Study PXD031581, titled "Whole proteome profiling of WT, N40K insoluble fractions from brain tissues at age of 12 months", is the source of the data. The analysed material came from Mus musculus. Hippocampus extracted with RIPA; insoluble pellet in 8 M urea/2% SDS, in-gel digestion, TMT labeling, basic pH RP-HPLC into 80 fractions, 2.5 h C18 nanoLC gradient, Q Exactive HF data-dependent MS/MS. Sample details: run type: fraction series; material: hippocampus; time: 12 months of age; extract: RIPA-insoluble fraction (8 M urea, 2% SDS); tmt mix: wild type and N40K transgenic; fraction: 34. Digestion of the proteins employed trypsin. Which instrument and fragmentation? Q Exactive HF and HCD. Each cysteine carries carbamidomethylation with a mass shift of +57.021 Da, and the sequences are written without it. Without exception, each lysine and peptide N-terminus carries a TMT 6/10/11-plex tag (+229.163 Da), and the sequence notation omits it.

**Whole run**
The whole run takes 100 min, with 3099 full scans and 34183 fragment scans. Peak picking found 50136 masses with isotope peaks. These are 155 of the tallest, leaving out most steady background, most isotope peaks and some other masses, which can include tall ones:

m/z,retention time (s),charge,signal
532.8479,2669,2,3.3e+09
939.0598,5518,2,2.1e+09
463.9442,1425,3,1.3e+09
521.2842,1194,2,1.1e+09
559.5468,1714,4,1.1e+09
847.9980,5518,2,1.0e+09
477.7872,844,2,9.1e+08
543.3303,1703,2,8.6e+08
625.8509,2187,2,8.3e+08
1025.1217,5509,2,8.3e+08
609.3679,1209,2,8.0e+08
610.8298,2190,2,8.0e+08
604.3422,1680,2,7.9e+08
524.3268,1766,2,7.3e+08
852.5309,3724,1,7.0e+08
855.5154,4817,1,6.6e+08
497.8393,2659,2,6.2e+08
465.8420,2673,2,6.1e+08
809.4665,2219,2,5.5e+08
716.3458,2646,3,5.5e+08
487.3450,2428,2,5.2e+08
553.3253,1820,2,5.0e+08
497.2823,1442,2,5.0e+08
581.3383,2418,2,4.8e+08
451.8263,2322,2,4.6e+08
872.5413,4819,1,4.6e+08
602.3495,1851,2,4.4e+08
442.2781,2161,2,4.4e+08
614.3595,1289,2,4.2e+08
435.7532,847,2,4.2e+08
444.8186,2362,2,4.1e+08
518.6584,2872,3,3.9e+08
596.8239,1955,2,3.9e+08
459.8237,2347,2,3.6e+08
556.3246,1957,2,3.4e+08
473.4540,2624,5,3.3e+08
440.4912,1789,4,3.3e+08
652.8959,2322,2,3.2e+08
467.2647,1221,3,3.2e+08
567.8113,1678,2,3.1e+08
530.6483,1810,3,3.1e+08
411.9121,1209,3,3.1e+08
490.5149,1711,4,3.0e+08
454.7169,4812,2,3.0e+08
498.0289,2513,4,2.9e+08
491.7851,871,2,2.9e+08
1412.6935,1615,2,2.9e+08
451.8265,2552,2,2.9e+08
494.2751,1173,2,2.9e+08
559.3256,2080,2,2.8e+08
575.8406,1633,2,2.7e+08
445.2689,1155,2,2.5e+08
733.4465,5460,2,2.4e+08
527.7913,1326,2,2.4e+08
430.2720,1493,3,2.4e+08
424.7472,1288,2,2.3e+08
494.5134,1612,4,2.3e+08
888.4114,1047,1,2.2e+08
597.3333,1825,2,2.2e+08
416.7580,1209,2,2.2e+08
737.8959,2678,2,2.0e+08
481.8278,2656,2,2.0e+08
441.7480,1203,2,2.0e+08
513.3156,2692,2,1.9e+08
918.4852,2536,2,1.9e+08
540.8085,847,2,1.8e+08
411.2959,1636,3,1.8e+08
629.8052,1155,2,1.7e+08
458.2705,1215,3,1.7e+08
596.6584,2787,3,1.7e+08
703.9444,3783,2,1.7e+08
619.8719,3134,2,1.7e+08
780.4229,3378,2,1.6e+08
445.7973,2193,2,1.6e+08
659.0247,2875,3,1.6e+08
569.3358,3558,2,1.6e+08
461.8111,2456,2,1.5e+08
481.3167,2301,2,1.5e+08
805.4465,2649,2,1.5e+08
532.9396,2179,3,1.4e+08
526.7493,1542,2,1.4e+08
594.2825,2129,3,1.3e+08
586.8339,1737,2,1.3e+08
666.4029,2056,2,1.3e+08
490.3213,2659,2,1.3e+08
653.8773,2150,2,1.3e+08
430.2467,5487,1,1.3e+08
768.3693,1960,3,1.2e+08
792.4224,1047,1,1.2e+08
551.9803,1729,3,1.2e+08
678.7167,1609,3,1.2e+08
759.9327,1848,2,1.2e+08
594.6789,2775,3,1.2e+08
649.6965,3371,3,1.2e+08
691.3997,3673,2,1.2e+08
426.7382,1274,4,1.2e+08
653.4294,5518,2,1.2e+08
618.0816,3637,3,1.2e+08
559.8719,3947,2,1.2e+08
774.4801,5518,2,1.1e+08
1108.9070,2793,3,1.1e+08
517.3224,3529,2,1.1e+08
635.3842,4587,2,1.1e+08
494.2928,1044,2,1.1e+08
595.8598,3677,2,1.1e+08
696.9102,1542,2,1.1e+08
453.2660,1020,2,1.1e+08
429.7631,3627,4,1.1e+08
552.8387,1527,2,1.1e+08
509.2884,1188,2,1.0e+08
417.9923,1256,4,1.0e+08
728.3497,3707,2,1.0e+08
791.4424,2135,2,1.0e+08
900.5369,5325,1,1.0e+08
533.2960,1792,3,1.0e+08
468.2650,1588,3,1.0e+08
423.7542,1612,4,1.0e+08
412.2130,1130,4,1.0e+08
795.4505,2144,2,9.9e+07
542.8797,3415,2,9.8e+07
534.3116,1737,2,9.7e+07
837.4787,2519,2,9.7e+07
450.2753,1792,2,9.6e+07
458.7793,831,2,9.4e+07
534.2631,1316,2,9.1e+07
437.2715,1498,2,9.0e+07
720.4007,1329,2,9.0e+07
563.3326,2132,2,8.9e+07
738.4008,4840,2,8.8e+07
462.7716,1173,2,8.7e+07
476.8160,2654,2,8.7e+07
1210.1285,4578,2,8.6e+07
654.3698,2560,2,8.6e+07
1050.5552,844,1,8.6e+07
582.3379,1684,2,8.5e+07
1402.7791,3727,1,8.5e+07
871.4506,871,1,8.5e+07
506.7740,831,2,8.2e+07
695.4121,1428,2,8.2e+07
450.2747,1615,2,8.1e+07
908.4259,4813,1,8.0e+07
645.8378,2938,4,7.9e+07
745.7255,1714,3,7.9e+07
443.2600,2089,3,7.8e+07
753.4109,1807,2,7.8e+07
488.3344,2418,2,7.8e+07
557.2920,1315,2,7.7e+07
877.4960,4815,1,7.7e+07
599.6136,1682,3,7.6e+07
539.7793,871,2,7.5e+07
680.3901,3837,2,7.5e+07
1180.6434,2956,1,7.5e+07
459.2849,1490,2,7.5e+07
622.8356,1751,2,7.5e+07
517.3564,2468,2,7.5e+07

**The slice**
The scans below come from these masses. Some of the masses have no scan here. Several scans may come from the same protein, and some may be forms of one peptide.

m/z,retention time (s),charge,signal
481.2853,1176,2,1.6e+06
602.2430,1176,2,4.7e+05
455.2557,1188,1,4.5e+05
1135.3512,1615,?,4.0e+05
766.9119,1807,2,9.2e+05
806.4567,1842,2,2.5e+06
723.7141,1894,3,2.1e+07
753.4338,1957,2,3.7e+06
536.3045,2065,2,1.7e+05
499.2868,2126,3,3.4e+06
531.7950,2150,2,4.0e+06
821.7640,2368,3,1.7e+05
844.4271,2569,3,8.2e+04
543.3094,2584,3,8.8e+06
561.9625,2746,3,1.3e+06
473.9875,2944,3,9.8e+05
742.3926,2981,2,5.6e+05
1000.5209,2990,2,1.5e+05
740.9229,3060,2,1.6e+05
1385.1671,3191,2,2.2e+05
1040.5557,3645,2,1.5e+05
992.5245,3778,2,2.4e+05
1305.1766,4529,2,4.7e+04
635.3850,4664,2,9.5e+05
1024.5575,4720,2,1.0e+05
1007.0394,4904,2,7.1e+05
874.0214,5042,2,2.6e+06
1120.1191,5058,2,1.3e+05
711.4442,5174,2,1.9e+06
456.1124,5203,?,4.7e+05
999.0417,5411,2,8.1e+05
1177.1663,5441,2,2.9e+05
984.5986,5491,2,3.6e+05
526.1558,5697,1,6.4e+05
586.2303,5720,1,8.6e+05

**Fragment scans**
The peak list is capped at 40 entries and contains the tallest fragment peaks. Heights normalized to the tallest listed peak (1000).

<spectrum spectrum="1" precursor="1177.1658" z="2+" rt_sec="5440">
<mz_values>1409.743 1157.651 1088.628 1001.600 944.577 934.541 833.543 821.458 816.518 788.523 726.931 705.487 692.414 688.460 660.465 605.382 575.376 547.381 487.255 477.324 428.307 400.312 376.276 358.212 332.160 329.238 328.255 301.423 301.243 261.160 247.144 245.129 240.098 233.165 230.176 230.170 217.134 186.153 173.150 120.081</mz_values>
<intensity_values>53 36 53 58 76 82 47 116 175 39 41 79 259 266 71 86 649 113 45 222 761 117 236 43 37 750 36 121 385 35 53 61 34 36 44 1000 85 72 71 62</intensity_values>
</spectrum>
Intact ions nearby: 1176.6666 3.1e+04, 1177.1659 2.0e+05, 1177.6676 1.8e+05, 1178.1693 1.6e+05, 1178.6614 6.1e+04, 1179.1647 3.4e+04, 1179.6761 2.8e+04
Ions assigned: 120.08 [imm(F)], 217.13 [internal-PF-CO], 230.17 [intact tag], 233.17 [internal-FL-CO], 245.13 [internal-PF], 247.14 [internal-VF], 261.16 [internal-FL], 301.24 [a1], 329.24 [b1], 332.16 [internal-SPF], 358.21 [internal-PFL], 376.28 [y1], 400.31 [a2], 428.31 [b2], 477.32 [y2], 487.26 [internal-PFLE], 547.38 [a3], 575.38 [b3], 605.38 [y3], 660.47 [a4], 688.46 [b4], 692.41 [y4], 788.52 [a5], 816.52 [b5], 821.46 [y5], 934.54 [y6], 944.58 [b6], 1001.60 [b7], 1088.63 [b8], 1157.65 [b9-H2O], 1409.74 [y11]
Top candidate: VVFLQQGSSPFLESQTK
Reliability: near certain
Runners-up: n/a
Protein: Erythrocyte membrane protein band 4.1 like 3 (Epb41l3, A0A286YCT6)

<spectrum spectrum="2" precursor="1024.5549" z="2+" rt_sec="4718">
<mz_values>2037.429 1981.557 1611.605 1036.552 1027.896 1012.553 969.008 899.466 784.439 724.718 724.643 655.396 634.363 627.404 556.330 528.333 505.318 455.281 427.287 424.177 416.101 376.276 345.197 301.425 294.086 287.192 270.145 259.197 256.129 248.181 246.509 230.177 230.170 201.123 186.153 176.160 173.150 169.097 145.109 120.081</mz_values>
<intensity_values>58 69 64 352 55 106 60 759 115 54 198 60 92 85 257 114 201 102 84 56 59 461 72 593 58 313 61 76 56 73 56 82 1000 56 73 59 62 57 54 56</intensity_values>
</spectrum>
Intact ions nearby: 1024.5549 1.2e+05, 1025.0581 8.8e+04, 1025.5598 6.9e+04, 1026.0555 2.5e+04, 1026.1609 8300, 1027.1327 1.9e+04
Ions assigned: 120.08 [imm(F)], 169.10 [internal-PA], 201.12 [internal-TV], 230.17 [intact tag], 256.13 [internal-PSA], 259.20 [a1], 270.15 [internal-PAT], 287.19 [b1], 376.28 [y1], 427.29 [a3], 455.28 [b3], 505.32 [y2], 528.33 [a4], 556.33 [b4], 627.40 [a5], 634.36 [y3], 655.40 [b5], 784.44 [b6], 899.47 [b7], 1012.55 [b8], 1036.55 [y7]
Top candidate: GPATVEDLPSAFEEK
Reliability: near certain
Runners-up: n/a
Protein: PDZ domain-containing protein GIPC1 (Gipc1, Q9Z0G0)

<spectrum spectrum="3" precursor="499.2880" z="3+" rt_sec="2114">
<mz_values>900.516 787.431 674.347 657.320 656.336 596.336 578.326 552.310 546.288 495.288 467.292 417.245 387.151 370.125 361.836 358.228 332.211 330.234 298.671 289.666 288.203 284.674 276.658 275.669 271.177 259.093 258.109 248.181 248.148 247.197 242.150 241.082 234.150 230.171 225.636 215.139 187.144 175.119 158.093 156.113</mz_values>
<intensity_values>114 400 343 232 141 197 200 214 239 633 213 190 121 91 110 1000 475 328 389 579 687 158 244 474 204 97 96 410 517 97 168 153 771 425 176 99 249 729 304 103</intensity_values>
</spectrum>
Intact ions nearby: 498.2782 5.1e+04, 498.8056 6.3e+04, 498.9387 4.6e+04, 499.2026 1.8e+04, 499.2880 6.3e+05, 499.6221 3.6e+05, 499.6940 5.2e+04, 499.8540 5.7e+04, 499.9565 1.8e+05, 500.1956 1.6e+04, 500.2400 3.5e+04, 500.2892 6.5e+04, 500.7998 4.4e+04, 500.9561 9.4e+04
Ions assigned: 158.09 [y1-NH3], 175.12 [y1], 187.14 [internal-TL-CO], 215.14 [internal-TL], 230.17 [intact tag], 241.08 [internal-EE-H2O], 242.15 [internal-LQ], 248.15 [b2^2], 258.11 [internal-QE], 259.09 [internal-EE], 271.18 [y2-NH3], 288.20 [y2], 289.67 [b3-H2O^2], 298.67 [b3^2], 330.23 [a1], 358.23 [b1], 387.15 [internal-QEE], 417.25 [y3], 467.29 [a2], 495.29 [b2], 546.29 [y4], 578.33 [b3-H2O], 596.34 [b3], 656.34 [y5-H2O], 657.32 [y5-NH3], 674.35 [y5], 787.43 [y6], 900.52 [y7]
Top candidate: QHTLLQEELR
Reliability: near certain
Runners-up: n/a
Protein: Rho guanine nucleotide exchange factor 2 (Arhgef2, Q60875)

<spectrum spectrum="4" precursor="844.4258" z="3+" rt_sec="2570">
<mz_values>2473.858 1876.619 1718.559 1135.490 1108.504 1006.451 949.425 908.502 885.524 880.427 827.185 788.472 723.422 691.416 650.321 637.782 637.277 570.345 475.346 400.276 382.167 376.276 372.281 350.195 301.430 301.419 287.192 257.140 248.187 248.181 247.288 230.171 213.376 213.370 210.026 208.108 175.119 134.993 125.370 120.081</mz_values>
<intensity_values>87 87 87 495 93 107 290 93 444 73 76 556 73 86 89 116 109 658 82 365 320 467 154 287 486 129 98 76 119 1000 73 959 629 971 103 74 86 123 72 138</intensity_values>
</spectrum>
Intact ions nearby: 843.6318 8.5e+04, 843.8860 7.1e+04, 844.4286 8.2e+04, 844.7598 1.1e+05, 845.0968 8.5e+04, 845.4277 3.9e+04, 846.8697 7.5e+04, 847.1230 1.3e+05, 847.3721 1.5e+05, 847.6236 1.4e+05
Ions assigned: 120.08 [imm(F)], 230.17 [intact tag], 376.28 [y1], 475.35 [y2], 691.42 [y4], 788.47 [y5], 885.52 [y6], 949.43 [b7], 1006.45 [b8], 1135.49 [b9]
Top candidate: MSNSQGDGEHFVQPPSEVK
Reliability: very likely
Runners-up: n/a
Protein: Cilia- and flagella-associated protein 36 (Cfap36, Q8C6E0)

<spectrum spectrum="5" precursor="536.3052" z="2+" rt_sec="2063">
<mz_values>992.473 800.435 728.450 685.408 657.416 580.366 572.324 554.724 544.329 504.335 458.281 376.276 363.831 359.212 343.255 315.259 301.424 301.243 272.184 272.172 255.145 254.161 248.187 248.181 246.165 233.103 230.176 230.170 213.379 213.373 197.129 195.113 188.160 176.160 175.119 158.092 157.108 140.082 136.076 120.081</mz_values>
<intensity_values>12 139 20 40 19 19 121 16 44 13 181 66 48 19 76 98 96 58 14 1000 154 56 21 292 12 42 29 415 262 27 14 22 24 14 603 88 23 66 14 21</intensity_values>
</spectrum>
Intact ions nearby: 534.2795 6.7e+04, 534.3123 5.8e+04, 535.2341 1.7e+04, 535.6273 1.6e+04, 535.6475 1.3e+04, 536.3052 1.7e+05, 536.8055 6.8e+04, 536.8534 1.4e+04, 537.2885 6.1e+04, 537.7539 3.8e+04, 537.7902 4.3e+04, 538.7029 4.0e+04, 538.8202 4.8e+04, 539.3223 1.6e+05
Ions assigned: 157.11 [y1-H2O], 158.09 [y1-NH3], 175.12 [y1], 230.17 [intact tag], 254.16 [y2-H2O], 255.15 [y2-NH3], 272.17 [y2], 315.26 [a1], 343.26 [b1], 458.28 [b2], 544.33 [a3], 572.32 [b3], 657.42 [a4], 685.41 [b4], 800.44 [b5]
Top candidate: IDNLDPR
Reliability: near certain
Runners-up: n/a
Protein: Constitutive coactivator of PPAR-gamma-like protein 1 (FAM120A, Q6A0A9)

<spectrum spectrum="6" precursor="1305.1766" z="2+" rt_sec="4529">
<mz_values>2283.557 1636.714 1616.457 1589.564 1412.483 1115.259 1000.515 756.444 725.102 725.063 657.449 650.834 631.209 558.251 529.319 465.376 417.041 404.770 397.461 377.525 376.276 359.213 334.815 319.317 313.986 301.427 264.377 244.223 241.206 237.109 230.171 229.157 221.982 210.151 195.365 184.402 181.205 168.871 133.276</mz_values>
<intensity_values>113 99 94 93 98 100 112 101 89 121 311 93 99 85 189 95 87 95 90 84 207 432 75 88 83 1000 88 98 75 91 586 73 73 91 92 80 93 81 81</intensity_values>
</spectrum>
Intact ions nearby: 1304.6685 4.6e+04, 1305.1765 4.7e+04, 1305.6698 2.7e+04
Ions assigned: 230.17 [intact tag], 359.21 [b1], 376.28 [y1], 529.32 [b3], 657.45 [y4], 756.44 [b5], 1000.52 [b7]
Top candidate: EIGINEDQFQEACTSPLAK with an M+1 precursor
Reliability: very likely
Runners-up: n/a
Protein: Cilia- and flagella-associated protein 36 (Cfap36, Q8C6E0)

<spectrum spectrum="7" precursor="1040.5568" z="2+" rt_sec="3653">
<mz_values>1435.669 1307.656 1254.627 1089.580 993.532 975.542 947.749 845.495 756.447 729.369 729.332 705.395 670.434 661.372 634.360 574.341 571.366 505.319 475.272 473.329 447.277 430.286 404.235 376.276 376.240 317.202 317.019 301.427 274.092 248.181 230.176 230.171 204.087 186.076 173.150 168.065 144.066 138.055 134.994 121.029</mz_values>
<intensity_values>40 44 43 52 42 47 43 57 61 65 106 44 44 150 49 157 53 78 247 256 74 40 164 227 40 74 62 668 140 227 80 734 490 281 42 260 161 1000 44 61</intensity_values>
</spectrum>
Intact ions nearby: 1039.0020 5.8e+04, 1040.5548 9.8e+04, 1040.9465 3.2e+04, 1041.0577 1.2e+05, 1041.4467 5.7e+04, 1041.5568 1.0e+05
Ions assigned: 230.17 [intact tag], 317.20 [b1], 376.24 [a2], 376.28 [y1], 404.24 [b2], 447.28 [a3], 475.27 [b3], 505.32 [y2], 574.34 [b4], 634.36 [y3], 661.37 [b5], 705.40 [y4], 756.45 [b6-H2O], 845.50 [b7]
Top candidate: SSAVSLAENGVMAEEK
Reliability: near certain
Runners-up: n/a
Protein: Constitutive coactivator of PPAR-gamma-like protein 1 (FAM120A, Q6A0A9)

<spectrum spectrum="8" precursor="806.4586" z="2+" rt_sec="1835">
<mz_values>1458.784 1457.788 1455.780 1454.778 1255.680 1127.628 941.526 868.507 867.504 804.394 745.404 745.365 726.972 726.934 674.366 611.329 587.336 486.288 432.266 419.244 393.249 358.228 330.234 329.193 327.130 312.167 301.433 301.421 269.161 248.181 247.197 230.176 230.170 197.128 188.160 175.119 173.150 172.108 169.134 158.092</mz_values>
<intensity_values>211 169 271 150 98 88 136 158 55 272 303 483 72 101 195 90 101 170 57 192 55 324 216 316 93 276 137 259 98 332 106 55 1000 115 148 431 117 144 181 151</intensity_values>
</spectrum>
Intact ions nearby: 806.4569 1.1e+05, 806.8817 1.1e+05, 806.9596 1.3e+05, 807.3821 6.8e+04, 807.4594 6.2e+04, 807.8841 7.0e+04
Ions assigned: 158.09 [y1-NH3], 175.12 [y1], 230.17 [intact tag], 312.17 [y3-NH3], 329.19 [y3], 330.23 [a1], 358.23 [b1], 486.29 [b2], 587.34 [b3], 674.37 [b4], 745.40 [b5], 867.50 [y8], 941.53 [b7]
Top candidate: QQTSAPVLTQPGR
Reliability: near certain
Runners-up: n/a
Protein: Rho GTPase-activating protein 21 (Arhgap21, Q6DFV3)

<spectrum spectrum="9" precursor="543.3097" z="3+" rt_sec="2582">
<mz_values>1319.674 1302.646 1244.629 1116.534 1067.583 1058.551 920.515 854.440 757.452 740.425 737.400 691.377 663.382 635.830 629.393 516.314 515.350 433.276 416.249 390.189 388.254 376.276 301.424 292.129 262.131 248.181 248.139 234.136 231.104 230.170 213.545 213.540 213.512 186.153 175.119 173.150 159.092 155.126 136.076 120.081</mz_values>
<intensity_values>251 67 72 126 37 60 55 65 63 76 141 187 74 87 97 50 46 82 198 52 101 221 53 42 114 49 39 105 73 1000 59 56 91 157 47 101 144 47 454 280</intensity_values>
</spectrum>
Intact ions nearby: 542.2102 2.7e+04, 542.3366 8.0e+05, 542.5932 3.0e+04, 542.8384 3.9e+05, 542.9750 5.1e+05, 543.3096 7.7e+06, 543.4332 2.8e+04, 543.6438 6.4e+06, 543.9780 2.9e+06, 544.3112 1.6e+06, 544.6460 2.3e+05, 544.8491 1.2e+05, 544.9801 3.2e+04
Ions assigned: 120.08 [imm(F)], 136.08 [imm(Y)], 159.09 [imm(W)], 230.17 [intact tag], 292.13 [internal-YQ], 376.28 [y1], 388.25 [a1], 416.25 [b1], 515.35 [y2-NH3], 516.31 [a2], 629.39 [y3-NH3], 663.38 [a3], 691.38 [b3], 757.45 [y4-NH3], 854.44 [b4], 920.52 [y5-NH3], 1067.58 [y6-NH3]
Top candidate: WQFYQNRK
Reliability: near certain
Runners-up: n/a
Protein: Keratin, type II cuticular Hb6 (Krt86, P97861) (or a close relative), a common contaminant

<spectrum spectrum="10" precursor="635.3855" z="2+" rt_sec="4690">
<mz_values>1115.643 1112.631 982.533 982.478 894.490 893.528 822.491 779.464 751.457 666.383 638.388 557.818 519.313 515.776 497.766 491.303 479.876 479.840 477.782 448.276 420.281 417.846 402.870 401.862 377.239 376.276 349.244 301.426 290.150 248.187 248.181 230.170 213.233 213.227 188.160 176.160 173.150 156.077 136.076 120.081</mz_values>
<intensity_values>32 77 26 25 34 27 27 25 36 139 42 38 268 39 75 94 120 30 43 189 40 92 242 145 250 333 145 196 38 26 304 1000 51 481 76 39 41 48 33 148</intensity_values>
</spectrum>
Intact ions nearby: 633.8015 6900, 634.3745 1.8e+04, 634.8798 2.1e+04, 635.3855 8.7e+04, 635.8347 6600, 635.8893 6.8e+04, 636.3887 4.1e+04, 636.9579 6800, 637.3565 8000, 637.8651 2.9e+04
Ions assigned: 120.08 [imm(F)], 230.17 [intact tag], 290.15 [internal-AAF], 349.24 [a1], 376.28 [y1], 377.24 [b1], 420.28 [a2], 448.28 [b2], 491.30 [y2], 519.31 [b3], 638.39 [a4], 666.38 [b4], 751.46 [y4], 779.46 [b5], 822.49 [y5], 893.53 [y6], 894.49 [b6]
Top candidate: FAAFIDK
Reliability: near certain
Runners-up: n/a
Protein: Keratin, type II cuticular Hb6 (Krt86, P97861) (or a close relative), a common contaminant

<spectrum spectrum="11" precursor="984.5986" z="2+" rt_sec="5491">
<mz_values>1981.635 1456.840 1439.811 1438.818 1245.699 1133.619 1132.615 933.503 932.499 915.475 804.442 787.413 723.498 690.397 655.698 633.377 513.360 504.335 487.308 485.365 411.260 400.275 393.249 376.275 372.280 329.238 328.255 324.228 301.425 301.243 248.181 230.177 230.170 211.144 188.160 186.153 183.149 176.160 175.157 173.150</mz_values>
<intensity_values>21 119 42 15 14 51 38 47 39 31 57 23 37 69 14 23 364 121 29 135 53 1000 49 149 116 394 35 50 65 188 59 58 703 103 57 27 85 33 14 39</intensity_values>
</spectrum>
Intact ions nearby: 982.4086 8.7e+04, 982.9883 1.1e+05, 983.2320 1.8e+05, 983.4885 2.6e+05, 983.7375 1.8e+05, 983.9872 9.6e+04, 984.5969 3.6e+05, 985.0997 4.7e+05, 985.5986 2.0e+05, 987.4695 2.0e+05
Ions assigned: 183.15 [internal-IP-CO], 211.14 [internal-IP], 230.17 [intact tag], 301.24 [a1], 324.23 [internal-IPL], 329.24 [b1], 372.28 [a2], 376.28 [y1], 400.28 [b2], 411.26 [internal-PLLS], 485.37 [a3], 487.31 [y2-NH3], 504.34 [y2], 513.36 [b3], 633.38 [y3], 690.40 [y4], 723.50 [b5], 787.41 [y5-NH3], 804.44 [y5], 915.48 [y6-NH3], 932.50 [y6], 1132.62 [y8], 1133.62 [y8+i], 1245.70 [y9], 1438.82 [y11-NH3]
Top candidate: VAIPLLSIQNGEQK
Reliability: near certain
Runners-up: n/a
Protein: Multiple C2 and transmembrane domain-containing protein 1 (Mctp1, E9PV86)

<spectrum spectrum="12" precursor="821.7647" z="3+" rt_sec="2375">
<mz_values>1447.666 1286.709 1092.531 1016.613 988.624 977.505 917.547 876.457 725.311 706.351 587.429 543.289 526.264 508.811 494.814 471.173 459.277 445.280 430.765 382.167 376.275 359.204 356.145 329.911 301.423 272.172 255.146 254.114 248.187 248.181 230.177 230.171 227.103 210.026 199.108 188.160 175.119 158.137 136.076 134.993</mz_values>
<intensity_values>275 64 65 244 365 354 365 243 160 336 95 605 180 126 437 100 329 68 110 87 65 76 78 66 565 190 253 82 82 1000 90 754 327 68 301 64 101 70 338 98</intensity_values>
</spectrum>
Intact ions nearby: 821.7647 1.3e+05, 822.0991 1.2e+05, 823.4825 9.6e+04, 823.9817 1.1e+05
Ions assigned: 136.08 [imm(Y)], 175.12 [y1], 199.11 [internal-PE-CO], 227.10 [internal-PE], 230.17 [intact tag], 255.15 [y2-NH3], 272.17 [y2], 356.15 [internal-PEE], 359.20 [y3], 430.77 [b4^2], 459.28 [b5^2], 471.17 [internal-PEED], 508.81 [b6^2], 526.26 [y5-NH3], 543.29 [y5], 587.43 [b1], 706.35 [y6], 876.46 [y8], 917.55 [b5], 977.51 [y9], 988.62 [a6], 1016.61 [b6], 1092.53 [y10], 1447.67 [y13]
Top candidate: KGESGVPEEDTGLYPSSPR
Reliability: near certain
Runners-up: n/a
Protein: LysM and putative peptidoglycan-binding domain-containing protein 1 (Lysmd1, Q9D0E3)

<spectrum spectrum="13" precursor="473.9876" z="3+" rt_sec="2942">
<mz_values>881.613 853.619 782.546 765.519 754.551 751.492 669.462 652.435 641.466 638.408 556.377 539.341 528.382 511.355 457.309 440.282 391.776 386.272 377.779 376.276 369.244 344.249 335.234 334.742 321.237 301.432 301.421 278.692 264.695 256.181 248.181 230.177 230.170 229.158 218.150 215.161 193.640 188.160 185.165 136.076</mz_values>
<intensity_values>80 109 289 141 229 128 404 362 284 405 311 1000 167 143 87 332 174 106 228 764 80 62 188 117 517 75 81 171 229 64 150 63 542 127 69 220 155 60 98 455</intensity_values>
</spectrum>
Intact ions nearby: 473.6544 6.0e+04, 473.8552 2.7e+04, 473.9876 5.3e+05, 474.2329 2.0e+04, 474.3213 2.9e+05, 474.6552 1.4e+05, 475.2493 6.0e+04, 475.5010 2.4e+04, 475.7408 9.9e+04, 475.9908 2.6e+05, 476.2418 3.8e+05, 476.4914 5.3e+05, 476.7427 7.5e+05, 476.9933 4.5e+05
Ions assigned: 136.08 [imm(Y)], 193.64 [b1^2], 229.16 [b2^2], 230.17 [intact tag], 278.69 [b3^2], 335.23 [b4^2], 376.28 [y1], 386.27 [b1], 391.78 [b5^2], 440.28 [b2-NH3], 457.31 [b2], 528.38 [a3], 539.34 [y2], 556.38 [b3], 638.41 [y3], 641.47 [a4], 652.44 [b4-NH3], 669.46 [b4], 751.49 [y4], 754.55 [a5], 765.52 [b5-NH3], 782.55 [b5], 853.62 [a6], 881.61 [b6]
Top candidate: RAVILVYK
Reliability: near certain
Runners-up: n/a
Protein: Rho guanine nucleotide exchange factor TIAM2 (Tiam2, Q6ZPF3)

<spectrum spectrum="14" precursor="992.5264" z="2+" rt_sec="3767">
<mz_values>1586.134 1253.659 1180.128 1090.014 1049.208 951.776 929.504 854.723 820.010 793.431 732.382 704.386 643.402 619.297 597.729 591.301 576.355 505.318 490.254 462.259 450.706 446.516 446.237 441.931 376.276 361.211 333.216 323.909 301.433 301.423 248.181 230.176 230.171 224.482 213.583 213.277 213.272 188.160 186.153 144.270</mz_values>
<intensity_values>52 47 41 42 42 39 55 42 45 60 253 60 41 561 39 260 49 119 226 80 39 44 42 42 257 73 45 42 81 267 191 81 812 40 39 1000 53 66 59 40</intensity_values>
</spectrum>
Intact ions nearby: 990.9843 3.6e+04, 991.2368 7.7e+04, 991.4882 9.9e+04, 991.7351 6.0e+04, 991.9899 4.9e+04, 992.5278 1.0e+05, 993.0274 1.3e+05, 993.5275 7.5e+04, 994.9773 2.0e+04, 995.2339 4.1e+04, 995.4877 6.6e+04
Ions assigned: 230.17 [intact tag], 333.22 [a1], 361.21 [b1], 376.28 [y1], 462.26 [a2], 490.25 [b2], 505.32 [y2], 576.36 [y3], 591.30 [a3], 619.30 [b3], 704.39 [a4], 732.38 [b4]
Top candidate: MEELPVYTSEAEK
Reliability: near certain
Runners-up: n/a
Protein: Cilia- and flagella-associated protein 36 (Cfap36, Q8C6E0)

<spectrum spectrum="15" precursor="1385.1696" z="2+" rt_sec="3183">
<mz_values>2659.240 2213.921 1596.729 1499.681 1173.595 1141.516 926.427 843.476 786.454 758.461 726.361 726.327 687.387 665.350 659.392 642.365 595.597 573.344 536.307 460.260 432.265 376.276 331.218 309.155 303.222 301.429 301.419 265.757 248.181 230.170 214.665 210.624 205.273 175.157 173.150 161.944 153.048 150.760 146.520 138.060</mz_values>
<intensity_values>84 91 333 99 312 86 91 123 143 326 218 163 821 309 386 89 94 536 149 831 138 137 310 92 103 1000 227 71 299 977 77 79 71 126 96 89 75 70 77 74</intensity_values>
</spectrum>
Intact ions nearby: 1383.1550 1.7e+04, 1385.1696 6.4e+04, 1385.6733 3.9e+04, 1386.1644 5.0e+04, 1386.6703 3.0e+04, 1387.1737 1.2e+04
Ions assigned: 230.17 [intact tag], 303.22 [a1], 309.16 [internal-PPN], 331.22 [b1], 376.28 [y1], 432.27 [a2], 460.26 [b2], 536.31 [y2], 573.34 [b3], 659.39 [a4], 665.35 [y3], 687.39 [b4], 758.46 [a5], 786.45 [b5], 843.48 [b6], 926.43 [y5], 1141.52 [y7], 1173.60 [b9], 1499.68 [y10], 1596.73 [y11]
Top candidate: TELNVGSQDPPNFNTCTECK
Reliability: near certain
Runners-up: n/a
Protein: Protein piccolo (Pclo, Q9QYX7)

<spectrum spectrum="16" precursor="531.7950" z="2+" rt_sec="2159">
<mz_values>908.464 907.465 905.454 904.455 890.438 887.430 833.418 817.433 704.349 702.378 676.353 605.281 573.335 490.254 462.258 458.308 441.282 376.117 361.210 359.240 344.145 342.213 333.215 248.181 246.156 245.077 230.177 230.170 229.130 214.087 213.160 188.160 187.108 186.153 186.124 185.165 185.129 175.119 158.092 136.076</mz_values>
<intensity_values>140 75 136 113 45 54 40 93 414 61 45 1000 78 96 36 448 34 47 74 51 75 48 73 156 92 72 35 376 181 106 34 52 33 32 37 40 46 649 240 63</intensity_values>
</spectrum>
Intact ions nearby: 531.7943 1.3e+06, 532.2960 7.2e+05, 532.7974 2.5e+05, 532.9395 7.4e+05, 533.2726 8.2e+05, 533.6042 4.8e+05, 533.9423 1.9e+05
Ions assigned: 158.09 [y1-NH3], 175.12 [y1], 185.13 [internal-IA], 185.17 [internal-VI-CO], 213.16 [internal-VI], 229.13 [y2-NH3], 230.17 [intact tag], 245.08 [internal-ED], 246.16 [y2], 333.22 [a1], 342.21 [y3-NH3], 344.15 [internal-EDV], 359.24 [y3], 361.21 [b1], 441.28 [y4-NH3], 458.31 [y4], 462.26 [a2], 490.25 [b2], 573.34 [y5], 605.28 [b3], 676.35 [a4], 702.38 [y6], 704.35 [b4], 817.43 [b5]
Top candidate: MEDVIAR
Reliability: near certain
Runners-up: n/a
Protein: Regulator of G protein signaling 7 (Rgs7, A0A0A6YW36)

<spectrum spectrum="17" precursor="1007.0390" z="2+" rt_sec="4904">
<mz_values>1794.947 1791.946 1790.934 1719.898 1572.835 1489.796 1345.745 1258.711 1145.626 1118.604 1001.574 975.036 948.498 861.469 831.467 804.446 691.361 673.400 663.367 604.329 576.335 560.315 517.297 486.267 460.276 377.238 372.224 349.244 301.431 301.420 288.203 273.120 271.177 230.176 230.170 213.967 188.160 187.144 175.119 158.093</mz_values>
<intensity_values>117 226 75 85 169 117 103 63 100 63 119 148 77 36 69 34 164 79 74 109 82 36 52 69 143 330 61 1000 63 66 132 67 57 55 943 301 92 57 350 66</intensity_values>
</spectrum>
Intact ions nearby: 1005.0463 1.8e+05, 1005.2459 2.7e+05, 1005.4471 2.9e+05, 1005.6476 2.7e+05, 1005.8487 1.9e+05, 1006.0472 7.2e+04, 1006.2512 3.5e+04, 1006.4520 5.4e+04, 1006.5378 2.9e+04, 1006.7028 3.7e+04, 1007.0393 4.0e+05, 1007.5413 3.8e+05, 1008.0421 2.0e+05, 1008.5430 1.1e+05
Ions assigned: 158.09 [y1-NH3], 175.12 [y1], 230.17 [intact tag], 271.18 [y2-NH3], 273.12 [internal-GNT], 288.20 [y2], 349.24 [a1], 372.22 [y3-NH3], 377.24 [b1], 460.28 [b2-CH4SO], 486.27 [y4-NH3], 517.30 [b3-CH4SO], 560.32 [y5], 604.33 [b4-CH4SO], 673.40 [y6], 691.36 [b5-CH4SO], 804.45 [b6-CH4SO], 831.47 [y8], 861.47 [b7-CH4SO], 948.50 [b8-CH4SO], 975.04 [parent-CH4SO^2], 1001.57 [y10], 1118.60 [b10-CH4SO], 1145.63 [y12], 1258.71 [y13], 1345.75 [y14], 1489.80 [y16], 1572.84 [y17-CH4SO]
Top candidate: FM(ox)GSSLGSGLGTLGNTIR
Reliability: near certain
Runners-up: n/a
Protein: Protein piccolo (Pclo, Q9QYX7)

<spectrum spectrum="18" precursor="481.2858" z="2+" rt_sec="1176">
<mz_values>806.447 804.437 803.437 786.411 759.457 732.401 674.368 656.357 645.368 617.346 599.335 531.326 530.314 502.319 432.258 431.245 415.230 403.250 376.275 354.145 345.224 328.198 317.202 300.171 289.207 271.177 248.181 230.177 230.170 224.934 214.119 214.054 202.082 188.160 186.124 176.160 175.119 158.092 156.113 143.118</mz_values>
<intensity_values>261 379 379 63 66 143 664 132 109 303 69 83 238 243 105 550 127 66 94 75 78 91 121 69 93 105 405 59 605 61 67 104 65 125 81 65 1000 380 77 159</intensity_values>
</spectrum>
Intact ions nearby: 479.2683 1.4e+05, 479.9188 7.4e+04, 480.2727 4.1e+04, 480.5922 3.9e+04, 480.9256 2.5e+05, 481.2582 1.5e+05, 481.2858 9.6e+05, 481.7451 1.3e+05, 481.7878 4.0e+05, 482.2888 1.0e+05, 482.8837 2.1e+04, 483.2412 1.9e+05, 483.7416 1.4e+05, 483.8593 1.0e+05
Ions assigned: 158.09 [y1-NH3], 175.12 [y1], 186.12 [internal-NV-CO], 214.12 [internal-NV], 230.17 [intact tag], 271.18 [y2-NH3], 289.21 [a1], 317.20 [b1], 328.20 [y3-NH3], 345.22 [y3], 403.25 [a2], 415.23 [y4-NH3], 431.25 [b2], 432.26 [y4], 502.32 [a3], 530.31 [b3], 531.33 [y5], 599.34 [b4-H2O], 617.35 [b4], 645.37 [y6], 656.36 [b5-H2O], 674.37 [b5]
Top candidate: SNVSGIR
Reliability: very likely
Runners-up: SNVSGLR (long shot)
Mass alone cannot separate the I and L versions.
Protein: Serine/threonine-protein kinase ULK2 (Ulk2, Q9QY01) (or a close relative)

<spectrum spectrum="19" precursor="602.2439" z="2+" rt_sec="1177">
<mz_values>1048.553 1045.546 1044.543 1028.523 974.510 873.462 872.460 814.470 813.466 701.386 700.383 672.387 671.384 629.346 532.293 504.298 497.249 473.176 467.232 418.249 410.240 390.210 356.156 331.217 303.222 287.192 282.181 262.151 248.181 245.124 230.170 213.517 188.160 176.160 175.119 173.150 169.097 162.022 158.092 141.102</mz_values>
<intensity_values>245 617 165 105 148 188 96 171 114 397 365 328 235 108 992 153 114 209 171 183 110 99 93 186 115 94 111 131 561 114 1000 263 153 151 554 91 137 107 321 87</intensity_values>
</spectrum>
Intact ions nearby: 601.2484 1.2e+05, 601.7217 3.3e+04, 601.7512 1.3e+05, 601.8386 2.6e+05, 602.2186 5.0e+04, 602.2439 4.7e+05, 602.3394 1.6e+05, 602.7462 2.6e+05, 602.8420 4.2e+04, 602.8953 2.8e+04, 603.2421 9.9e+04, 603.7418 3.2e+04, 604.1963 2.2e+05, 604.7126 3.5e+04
Ions assigned: nothing assigned
Top candidate: not identified
Part of the spectrum fits: TSNPALQSR [z=2] - 175.12 [y1], 262.15 [y2], 390.21 [y3], 418.25 [b2], 532.29 [b3], 629.35 [b4], 671.38 [y6], 700.38 [b5], 813.47 [b6], 872.46 [y8]

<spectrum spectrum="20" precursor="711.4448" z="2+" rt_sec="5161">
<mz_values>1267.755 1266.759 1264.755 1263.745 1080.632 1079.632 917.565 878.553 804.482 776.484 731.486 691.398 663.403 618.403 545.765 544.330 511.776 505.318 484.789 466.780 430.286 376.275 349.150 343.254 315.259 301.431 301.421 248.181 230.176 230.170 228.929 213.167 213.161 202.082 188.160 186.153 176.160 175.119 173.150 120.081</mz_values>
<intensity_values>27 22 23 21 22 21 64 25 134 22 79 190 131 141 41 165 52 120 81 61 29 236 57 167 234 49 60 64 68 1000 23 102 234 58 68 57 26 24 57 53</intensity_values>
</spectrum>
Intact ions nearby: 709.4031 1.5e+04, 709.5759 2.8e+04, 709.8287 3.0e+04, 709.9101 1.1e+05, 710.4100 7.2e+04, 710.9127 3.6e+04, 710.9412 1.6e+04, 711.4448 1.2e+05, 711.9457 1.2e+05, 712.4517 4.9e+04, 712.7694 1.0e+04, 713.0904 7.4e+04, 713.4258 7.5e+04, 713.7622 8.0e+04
Ions assigned: 120.08 [imm(F)], 202.08 [internal-SN], 230.17 [intact tag], 315.26 [a1], 343.25 [b1], 349.15 [internal-SNF], 376.28 [y1], 430.29 [b2], 505.32 [y2], 544.33 [b3], 618.40 [y3], 663.40 [a4], 691.40 [b4], 731.49 [y4], 776.48 [a5], 804.48 [b5], 878.55 [y5], 917.57 [b6], 1079.63 [y7], 1080.63 [y7+i]
Top candidate: ISNFLLEK
Reliability: near certain
Runners-up: n/a
Protein: Unconventional myosin-Ie (Myo1e, E9Q634) (or a close relative)

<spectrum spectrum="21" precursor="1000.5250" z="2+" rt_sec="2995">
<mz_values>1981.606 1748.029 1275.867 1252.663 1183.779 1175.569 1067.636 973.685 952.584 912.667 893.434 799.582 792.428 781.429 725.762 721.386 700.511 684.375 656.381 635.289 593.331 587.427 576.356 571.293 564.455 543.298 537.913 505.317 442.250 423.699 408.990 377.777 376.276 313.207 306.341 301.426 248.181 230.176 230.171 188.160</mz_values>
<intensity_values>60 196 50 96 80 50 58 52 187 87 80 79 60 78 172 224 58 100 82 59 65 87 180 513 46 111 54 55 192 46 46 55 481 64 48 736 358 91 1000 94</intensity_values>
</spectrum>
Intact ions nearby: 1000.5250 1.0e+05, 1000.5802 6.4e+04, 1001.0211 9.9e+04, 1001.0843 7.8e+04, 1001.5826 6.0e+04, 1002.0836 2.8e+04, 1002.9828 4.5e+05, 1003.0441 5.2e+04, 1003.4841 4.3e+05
Compared with scan 14, this peptide measures about 16.00 Da heavier. Shared peaks include scan 14's y1, y2 and y3. Moved by the same mass: scan 14's b3 to 635.29.
Ions assigned: 230.17 [intact tag], 376.28 [y1], 442.25 [b2-CH4SO], 505.32 [y2], 571.29 [b3-CH4SO], 576.36 [y3], 635.29 [b3], 684.38 [b4-CH4SO], 781.43 [b5-CH4SO], 792.43 [y5], 1252.66 [y9]
Top candidate: M(ox)EELPVYTSEAEK
Reliability: very likely
Runners-up: n/a
Protein: Cilia- and flagella-associated protein 36 (Cfap36, Q8C6E0)

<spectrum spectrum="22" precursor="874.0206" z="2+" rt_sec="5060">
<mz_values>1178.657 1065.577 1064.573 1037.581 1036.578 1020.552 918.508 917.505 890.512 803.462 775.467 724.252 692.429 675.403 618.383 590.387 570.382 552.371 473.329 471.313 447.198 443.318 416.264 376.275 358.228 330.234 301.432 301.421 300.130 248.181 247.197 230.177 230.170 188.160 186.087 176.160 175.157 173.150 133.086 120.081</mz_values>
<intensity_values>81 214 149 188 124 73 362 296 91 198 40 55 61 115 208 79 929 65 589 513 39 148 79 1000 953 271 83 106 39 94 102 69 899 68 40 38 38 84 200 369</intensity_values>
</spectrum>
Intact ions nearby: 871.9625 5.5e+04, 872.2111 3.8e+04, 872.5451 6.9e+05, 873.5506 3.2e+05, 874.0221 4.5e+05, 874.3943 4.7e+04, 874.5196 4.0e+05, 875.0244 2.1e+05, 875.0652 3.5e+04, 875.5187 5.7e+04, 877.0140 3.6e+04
Ions assigned: 120.08 [imm(F)], 186.09 [internal-GQ], 230.17 [intact tag], 300.13 [internal-GQN], 330.23 [a1], 358.23 [b1], 376.28 [y1], 443.32 [a2], 447.20 [internal-FGQN], 471.31 [b2], 473.33 [y2], 552.37 [y3-H2O], 570.38 [y3], 590.39 [a3], 618.38 [b3], 675.40 [b4], 775.47 [a5], 803.46 [b5], 917.51 [b6], 1036.58 [a7], 1064.57 [b7]
Top candidate: QIFGQNFIPPK
Reliability: near certain
Runners-up: n/a
Protein: Plasma membrane calcium-transporting ATPase 2 (Atp2b2, Q9R0K7)

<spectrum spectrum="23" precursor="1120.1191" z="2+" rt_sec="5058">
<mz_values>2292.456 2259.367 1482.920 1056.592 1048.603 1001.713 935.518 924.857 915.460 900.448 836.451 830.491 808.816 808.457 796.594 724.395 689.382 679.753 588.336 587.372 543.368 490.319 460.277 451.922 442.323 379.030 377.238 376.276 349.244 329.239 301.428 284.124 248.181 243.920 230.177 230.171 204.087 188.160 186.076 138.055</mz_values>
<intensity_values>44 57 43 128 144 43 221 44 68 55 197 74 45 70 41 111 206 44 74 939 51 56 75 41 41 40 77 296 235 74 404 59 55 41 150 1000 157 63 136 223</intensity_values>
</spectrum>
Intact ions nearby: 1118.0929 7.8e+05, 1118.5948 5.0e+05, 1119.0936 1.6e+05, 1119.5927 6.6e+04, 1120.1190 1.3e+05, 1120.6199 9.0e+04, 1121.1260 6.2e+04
Ions assigned: 230.17 [intact tag], 284.12 [internal-PEG], 349.24 [a1], 376.28 [y1], 377.24 [b1], 460.28 [b2-CH4SO], 490.32 [y2], 587.37 [y3], 588.34 [b3-CH4SO], 689.38 [b4-CH4SO], 830.49 [y6], 836.45 [b5-CH4SO], 900.45 [b5], 935.52 [b6-CH4SO], 1048.60 [b7-CH4SO], 1056.59 [y8]
Top candidate: FM(ox)QTFVLAPEGSVPNK
Reliability: very likely
Runners-up: n/a
Protein: Ras GTPase-activating protein-binding protein 2 (G3bp2, P97379)

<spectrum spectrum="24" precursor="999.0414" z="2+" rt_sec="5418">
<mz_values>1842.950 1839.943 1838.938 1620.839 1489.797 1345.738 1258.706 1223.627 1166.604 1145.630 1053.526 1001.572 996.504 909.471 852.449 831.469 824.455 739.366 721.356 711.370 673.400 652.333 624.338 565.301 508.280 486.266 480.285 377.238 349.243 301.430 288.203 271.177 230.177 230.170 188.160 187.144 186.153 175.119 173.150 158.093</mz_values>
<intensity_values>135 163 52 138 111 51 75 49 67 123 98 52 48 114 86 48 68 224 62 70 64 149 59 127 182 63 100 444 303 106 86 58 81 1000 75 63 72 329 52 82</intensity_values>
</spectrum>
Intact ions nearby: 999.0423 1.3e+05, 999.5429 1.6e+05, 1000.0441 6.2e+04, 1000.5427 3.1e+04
Relative to scan 17, this peptide measures about 16.00 Da lighter. The peaks in common include scan 17's y2, y6, y8, y10, y12, y13, y14 and y16.
Ions assigned: 158.09 [y1-NH3], 175.12 [y1], 230.17 [intact tag], 271.18 [y2-NH3], 288.20 [y2], 349.24 [a1], 377.24 [b1], 480.29 [a2], 486.27 [y4-NH3], 508.28 [b2], 565.30 [b3], 624.34 [a4], 652.33 [b4], 673.40 [y6], 711.37 [a5], 721.36 [b5-H2O], 739.37 [b5], 824.46 [a6], 831.47 [y8], 852.45 [b6], 909.47 [b7], 996.50 [b8], 1001.57 [y10], 1053.53 [b9], 1145.63 [y12], 1166.60 [b10], 1223.63 [b11], 1258.71 [y13], 1345.74 [y14], 1489.80 [y16], 1620.84 [y17]
Top candidate: FMGSSLGSGLGTLGNTIR
Reliability: near certain
Runners-up: n/a
Protein: Protein piccolo (Pclo, Q9QYX7)

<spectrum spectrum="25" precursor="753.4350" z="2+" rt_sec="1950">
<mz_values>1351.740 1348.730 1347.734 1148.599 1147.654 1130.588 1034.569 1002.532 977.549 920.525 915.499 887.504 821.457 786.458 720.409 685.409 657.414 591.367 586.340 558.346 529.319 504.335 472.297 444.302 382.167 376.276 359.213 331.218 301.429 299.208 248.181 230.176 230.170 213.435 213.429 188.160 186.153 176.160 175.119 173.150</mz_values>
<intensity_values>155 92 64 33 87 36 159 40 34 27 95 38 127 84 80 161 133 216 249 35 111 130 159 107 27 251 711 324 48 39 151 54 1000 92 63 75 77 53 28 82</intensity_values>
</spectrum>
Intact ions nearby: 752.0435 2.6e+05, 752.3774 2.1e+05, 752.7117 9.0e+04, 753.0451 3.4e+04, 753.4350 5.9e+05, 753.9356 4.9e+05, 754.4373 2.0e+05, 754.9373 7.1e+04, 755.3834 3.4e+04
Ions assigned: 230.17 [intact tag], 331.22 [a1], 359.21 [b1], 376.28 [y1], 444.30 [a2], 472.30 [b2], 504.34 [y2], 529.32 [b3], 558.35 [a4], 586.34 [b4], 591.37 [y3], 657.41 [a5], 685.41 [b5], 720.41 [y4], 786.46 [b6], 821.46 [y5], 887.50 [a7], 915.50 [b7], 920.53 [y6], 977.55 [y7], 1002.53 [b8], 1034.57 [y8], 1130.59 [b9], 1147.65 [y9]
Top candidate: EIGGVTESQK
Reliability: near certain
Runners-up: n/a
Protein: Protein piccolo (Pclo, Q9QYX7)

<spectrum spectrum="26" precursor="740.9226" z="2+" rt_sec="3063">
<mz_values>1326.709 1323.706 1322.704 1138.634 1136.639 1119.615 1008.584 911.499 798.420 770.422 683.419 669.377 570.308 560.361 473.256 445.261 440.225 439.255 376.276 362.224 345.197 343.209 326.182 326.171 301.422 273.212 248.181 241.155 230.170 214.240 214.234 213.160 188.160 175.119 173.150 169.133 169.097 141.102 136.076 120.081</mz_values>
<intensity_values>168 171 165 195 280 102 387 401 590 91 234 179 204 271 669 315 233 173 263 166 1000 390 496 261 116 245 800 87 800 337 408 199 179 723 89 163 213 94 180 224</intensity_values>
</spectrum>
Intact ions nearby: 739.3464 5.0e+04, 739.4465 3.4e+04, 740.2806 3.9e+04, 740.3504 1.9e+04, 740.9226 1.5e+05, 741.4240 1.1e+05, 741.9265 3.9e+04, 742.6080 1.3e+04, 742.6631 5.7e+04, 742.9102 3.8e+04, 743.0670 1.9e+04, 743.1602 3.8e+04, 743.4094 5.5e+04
Ions assigned: 141.10 [internal-PA-CO], 169.10 [internal-PA], 175.12 [y1], 230.17 [intact tag], 326.17 [internal-PVE], 326.18 [y3-NH3], 343.21 [y3], 345.20 [b1], 439.26 [internal-PVEL], 440.23 [y4-NH3], 445.26 [a2], 473.26 [b2], 570.31 [b3], 669.38 [b4], 683.42 [y6], 770.42 [a5], 798.42 [b5], 911.50 [b6], 1008.58 [y9], 1119.62 [y10-NH3], 1136.64 [y10], 1138.63 [b8]
Top candidate: DQPVELLNPAR
Reliability: near certain
Runners-up: n/a
Protein: Histone deacetylase 4 (Hdac4, Q6NZM9)

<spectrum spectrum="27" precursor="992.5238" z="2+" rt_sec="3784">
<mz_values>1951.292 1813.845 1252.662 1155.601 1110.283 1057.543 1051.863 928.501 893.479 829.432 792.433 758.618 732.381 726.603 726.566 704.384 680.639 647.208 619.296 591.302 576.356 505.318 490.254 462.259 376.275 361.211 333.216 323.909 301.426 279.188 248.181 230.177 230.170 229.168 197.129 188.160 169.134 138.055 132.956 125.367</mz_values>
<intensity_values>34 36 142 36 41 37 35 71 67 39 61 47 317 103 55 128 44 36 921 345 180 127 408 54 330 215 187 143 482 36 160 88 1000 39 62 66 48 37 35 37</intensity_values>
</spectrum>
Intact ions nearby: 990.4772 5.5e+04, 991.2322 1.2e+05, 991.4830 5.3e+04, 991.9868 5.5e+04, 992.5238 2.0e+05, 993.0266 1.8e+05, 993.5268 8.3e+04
The same precursor as scan 14 and at about the same time. Shared peaks include that scan's b1, b2, b3, b4, y1, y2 and y3.
Ions assigned: 169.13 [internal-PV-CO], 197.13 [internal-PV], 230.17 [intact tag], 333.22 [a1], 361.21 [b1], 376.28 [y1], 462.26 [a2], 490.25 [b2], 505.32 [y2], 576.36 [y3], 591.30 [a3], 619.30 [b3], 704.38 [a4], 732.38 [b4], 792.43 [y5], 829.43 [b5], 893.48 [y6], 928.50 [b6], 1155.60 [y8], 1252.66 [y9]
Top candidate: MEELPVYTSEAEK
Reliability: near certain
Runners-up: n/a
Protein: Cilia- and flagella-associated protein 36 (Cfap36, Q8C6E0)

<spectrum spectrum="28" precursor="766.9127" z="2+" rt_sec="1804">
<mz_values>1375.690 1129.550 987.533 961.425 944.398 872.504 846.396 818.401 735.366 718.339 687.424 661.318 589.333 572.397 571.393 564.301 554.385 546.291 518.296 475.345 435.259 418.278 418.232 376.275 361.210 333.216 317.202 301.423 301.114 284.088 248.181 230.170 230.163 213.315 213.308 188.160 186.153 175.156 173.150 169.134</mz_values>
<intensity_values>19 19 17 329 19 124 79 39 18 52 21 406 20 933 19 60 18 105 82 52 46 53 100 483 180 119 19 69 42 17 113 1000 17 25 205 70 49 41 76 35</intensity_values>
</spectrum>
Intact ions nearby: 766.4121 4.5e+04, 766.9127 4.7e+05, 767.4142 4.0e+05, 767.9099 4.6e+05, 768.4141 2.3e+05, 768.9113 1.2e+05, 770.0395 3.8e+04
Ions assigned: 230.17 [intact tag], 301.11 [internal-GQN(deam)], 333.22 [a1], 361.21 [b1], 376.28 [y1], 418.23 [b2], 475.35 [y2], 518.30 [a3], 546.29 [b3], 554.39 [y3-H2O], 572.40 [y3], 661.32 [b4], 687.42 [y4], 718.34 [b5], 818.40 [a6], 846.40 [b6], 872.50 [y6], 944.40 [b7-NH3], 961.43 [b7], 987.53 [y7]
Top candidate: MGQN(deam)GQDPVK
Reliability: near certain
Runners-up: n/a
Protein: Protein piccolo (Pclo, Q9QYX7)

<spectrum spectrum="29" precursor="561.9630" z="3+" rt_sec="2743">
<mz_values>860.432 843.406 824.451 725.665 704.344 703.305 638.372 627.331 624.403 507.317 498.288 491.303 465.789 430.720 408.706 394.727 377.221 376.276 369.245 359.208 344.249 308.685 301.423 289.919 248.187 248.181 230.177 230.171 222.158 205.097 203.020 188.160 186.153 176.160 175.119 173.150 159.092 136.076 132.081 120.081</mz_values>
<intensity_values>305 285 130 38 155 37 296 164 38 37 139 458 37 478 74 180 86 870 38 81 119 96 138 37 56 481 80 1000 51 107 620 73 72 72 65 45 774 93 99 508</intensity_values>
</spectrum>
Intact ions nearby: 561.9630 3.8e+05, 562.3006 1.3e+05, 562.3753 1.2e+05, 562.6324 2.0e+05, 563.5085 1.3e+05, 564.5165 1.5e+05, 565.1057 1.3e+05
Ions assigned: 120.08 [imm(F)], 159.09 [imm(W)], 230.17 [intact tag], 376.28 [y1], 430.72 [b5^2], 491.30 [y2], 498.29 [b2-NH3], 627.33 [b3-NH3], 638.37 [y3], 824.45 [y4], 843.41 [b5-NH3], 860.43 [b5]
Top candidate: REETDWFDK
Reliability: near certain
Runners-up: n/a
Protein: Protein piccolo (Pclo, Q9QYX7)

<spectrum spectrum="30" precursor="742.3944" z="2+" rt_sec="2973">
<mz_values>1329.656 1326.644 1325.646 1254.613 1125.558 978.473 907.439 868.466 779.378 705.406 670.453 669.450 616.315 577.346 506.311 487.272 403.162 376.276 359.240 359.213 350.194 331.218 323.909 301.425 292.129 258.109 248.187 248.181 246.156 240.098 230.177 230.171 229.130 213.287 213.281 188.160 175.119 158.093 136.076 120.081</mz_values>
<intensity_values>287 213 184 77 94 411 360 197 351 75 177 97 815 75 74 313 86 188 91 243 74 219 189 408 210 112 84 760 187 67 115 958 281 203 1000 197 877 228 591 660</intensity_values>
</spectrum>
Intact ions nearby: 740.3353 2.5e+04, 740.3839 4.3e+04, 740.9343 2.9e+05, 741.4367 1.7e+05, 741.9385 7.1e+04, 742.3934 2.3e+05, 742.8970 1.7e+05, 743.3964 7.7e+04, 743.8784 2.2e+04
Ions assigned: 120.08 [imm(F)], 136.08 [imm(Y)], 158.09 [y1-NH3], 175.12 [y1], 229.13 [y2-NH3], 230.17 [intact tag], 240.10 [internal-QE-H2O], 246.16 [y2], 258.11 [internal-QE], 292.13 [internal-YQ], 331.22 [a1], 359.21 [b1], 359.24 [y3], 487.27 [b2], 506.31 [y4], 577.35 [y5], 616.32 [b3], 705.41 [y6], 779.38 [b4], 868.47 [y7], 907.44 [b5], 978.47 [b6]
Top candidate: EQEYQAFLAR
Reliability: near certain
Runners-up: n/a
Protein: Beta-1,4 N-acetylgalactosaminyltransferase 1 (B4galnt1, Q09200)

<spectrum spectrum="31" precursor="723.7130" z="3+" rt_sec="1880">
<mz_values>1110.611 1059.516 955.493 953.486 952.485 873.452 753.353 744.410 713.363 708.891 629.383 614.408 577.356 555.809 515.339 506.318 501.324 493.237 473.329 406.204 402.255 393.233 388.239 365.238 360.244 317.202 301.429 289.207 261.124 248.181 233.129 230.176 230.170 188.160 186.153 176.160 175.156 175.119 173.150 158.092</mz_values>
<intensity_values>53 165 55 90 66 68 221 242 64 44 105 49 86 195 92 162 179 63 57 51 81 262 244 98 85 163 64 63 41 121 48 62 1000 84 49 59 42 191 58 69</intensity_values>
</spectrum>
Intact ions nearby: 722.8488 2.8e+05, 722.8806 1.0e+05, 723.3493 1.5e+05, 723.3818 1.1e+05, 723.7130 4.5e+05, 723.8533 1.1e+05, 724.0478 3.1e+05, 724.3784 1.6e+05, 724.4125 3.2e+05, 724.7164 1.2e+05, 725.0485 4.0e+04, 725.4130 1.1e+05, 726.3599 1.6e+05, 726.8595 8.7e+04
Ions assigned: 158.09 [y1-NH3], 175.12 [y1], 230.17 [intact tag], 233.13 [internal-PY-CO], 261.12 [internal-PY], 289.21 [a1], 317.20 [b1], 360.24 [a2], 388.24 [b2], 406.20 [y4], 473.33 [a3], 493.24 [y5], 501.32 [b3], 555.81 [y8^2], 629.38 [b4], 708.89 [b9^2], 713.36 [y11^2], 744.41 [b5], 753.35 [y7], 873.45 [b6], 1059.52 [b8], 1110.61 [y8]
Top candidate: SALQDEADKPYSSGSR
Reliability: near certain
Runners-up: n/a
Protein: Protein piccolo (Pclo, Q9QYX7)

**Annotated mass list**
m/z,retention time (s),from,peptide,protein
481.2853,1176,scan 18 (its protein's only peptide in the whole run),SNVSGIR,Ulk2 (or a close relative) (rests on one peptide)
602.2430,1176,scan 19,unlabelled,-
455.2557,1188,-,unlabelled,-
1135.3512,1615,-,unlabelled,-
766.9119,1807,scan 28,MGQN(deam)GQDPVK,Pclo
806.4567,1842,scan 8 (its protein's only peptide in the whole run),QQTSAPVLTQPGR,Arhgap21 (rests on one peptide)
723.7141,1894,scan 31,SALQDEADKPYSSGSR,Pclo
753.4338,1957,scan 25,EIGGVTESQK,Pclo
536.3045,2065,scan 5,IDNLDPR,FAM120A
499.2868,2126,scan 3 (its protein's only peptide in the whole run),QHTLLQEELR,Arhgef2 (rests on one peptide)
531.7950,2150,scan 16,MEDVIAR,Rgs7
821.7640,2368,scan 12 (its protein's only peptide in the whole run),KGESGVPEEDTGLYPSSPR,Lysmd1 (rests on one peptide)
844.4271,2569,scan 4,MSNSQGDGEHFVQPPSEVK,Cfap36
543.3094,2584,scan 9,WQFYQNRK,"Krt86 (or a close relative), a contaminant"
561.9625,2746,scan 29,REETDWFDK,Pclo
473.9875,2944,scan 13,RAVILVYK,Tiam2
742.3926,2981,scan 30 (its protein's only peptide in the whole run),EQEYQAFLAR,B4galnt1 (rests on one peptide)
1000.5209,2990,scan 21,M(ox)EELPVYTSEAEK,Cfap36
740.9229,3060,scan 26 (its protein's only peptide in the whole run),DQPVELLNPAR,Hdac4 (rests on one peptide)
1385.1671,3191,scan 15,TELNVGSQDPPNFNTCTECK,Pclo
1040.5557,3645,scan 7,SSAVSLAENGVMAEEK,FAM120A
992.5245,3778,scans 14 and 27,MEELPVYTSEAEK,Cfap36
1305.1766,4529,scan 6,EIGINEDQFQEACTSPLAK with an M+1 precursor,Cfap36
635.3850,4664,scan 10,FAAFIDK,"Krt86 (or a close relative), a contaminant"
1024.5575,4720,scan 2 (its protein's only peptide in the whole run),GPATVEDLPSAFEEK,Gipc1 (rests on one peptide)
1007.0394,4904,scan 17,FM(ox)GSSLGSGLGTLGNTIR,Pclo
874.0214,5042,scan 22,QIFGQNFIPPK,Atp2b2
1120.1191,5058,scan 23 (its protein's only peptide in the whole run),FM(ox)QTFVLAPEGSVPNK,G3bp2 (rests on one peptide)
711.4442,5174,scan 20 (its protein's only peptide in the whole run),ISNFLLEK,Myo1e (or a close relative) (rests on one peptide)
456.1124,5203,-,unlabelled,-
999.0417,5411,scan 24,FMGSSLGSGLGTLGNTIR,Pclo
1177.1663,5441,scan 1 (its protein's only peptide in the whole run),VVFLQQGSSPFLESQTK,Epb41l3 (rests on one peptide)
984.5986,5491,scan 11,VAIPLLSIQNGEQK,Mctp1
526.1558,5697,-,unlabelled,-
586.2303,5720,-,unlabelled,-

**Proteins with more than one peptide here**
- Scans 4, 6, 14, 21 and 27: 3 peptides of Cilia- and flagella-associated protein 36 (Cfap36, Q8C6E0). These scans cover residues 71-89 and 185-216 of its 343 residues.
- Scans 5 and 7: 2 peptides of Constitutive coactivator of PPAR-gamma-like protein 1 (FAM120A, Q6A0A9). These scans cover residues 757-763 and 1038-1053 of its 1112 residues.
- Scans 9 and 10: 2 peptides of Keratin, type II cuticular Hb6 (Krt86, P97861), a common contaminant. These scans cover residues 117-123 and 138-145 of its 486 residues. Each could also come from a close relative.
- Scans 15, 17, 24, 25, 28, 29 and 31: 6 peptides of Protein piccolo (Pclo, Q9QYX7). These scans cover residues 1002-1021, 1519-1528, 4183-4216, 4367-4375 and 4909-4918 of its 5068 residues.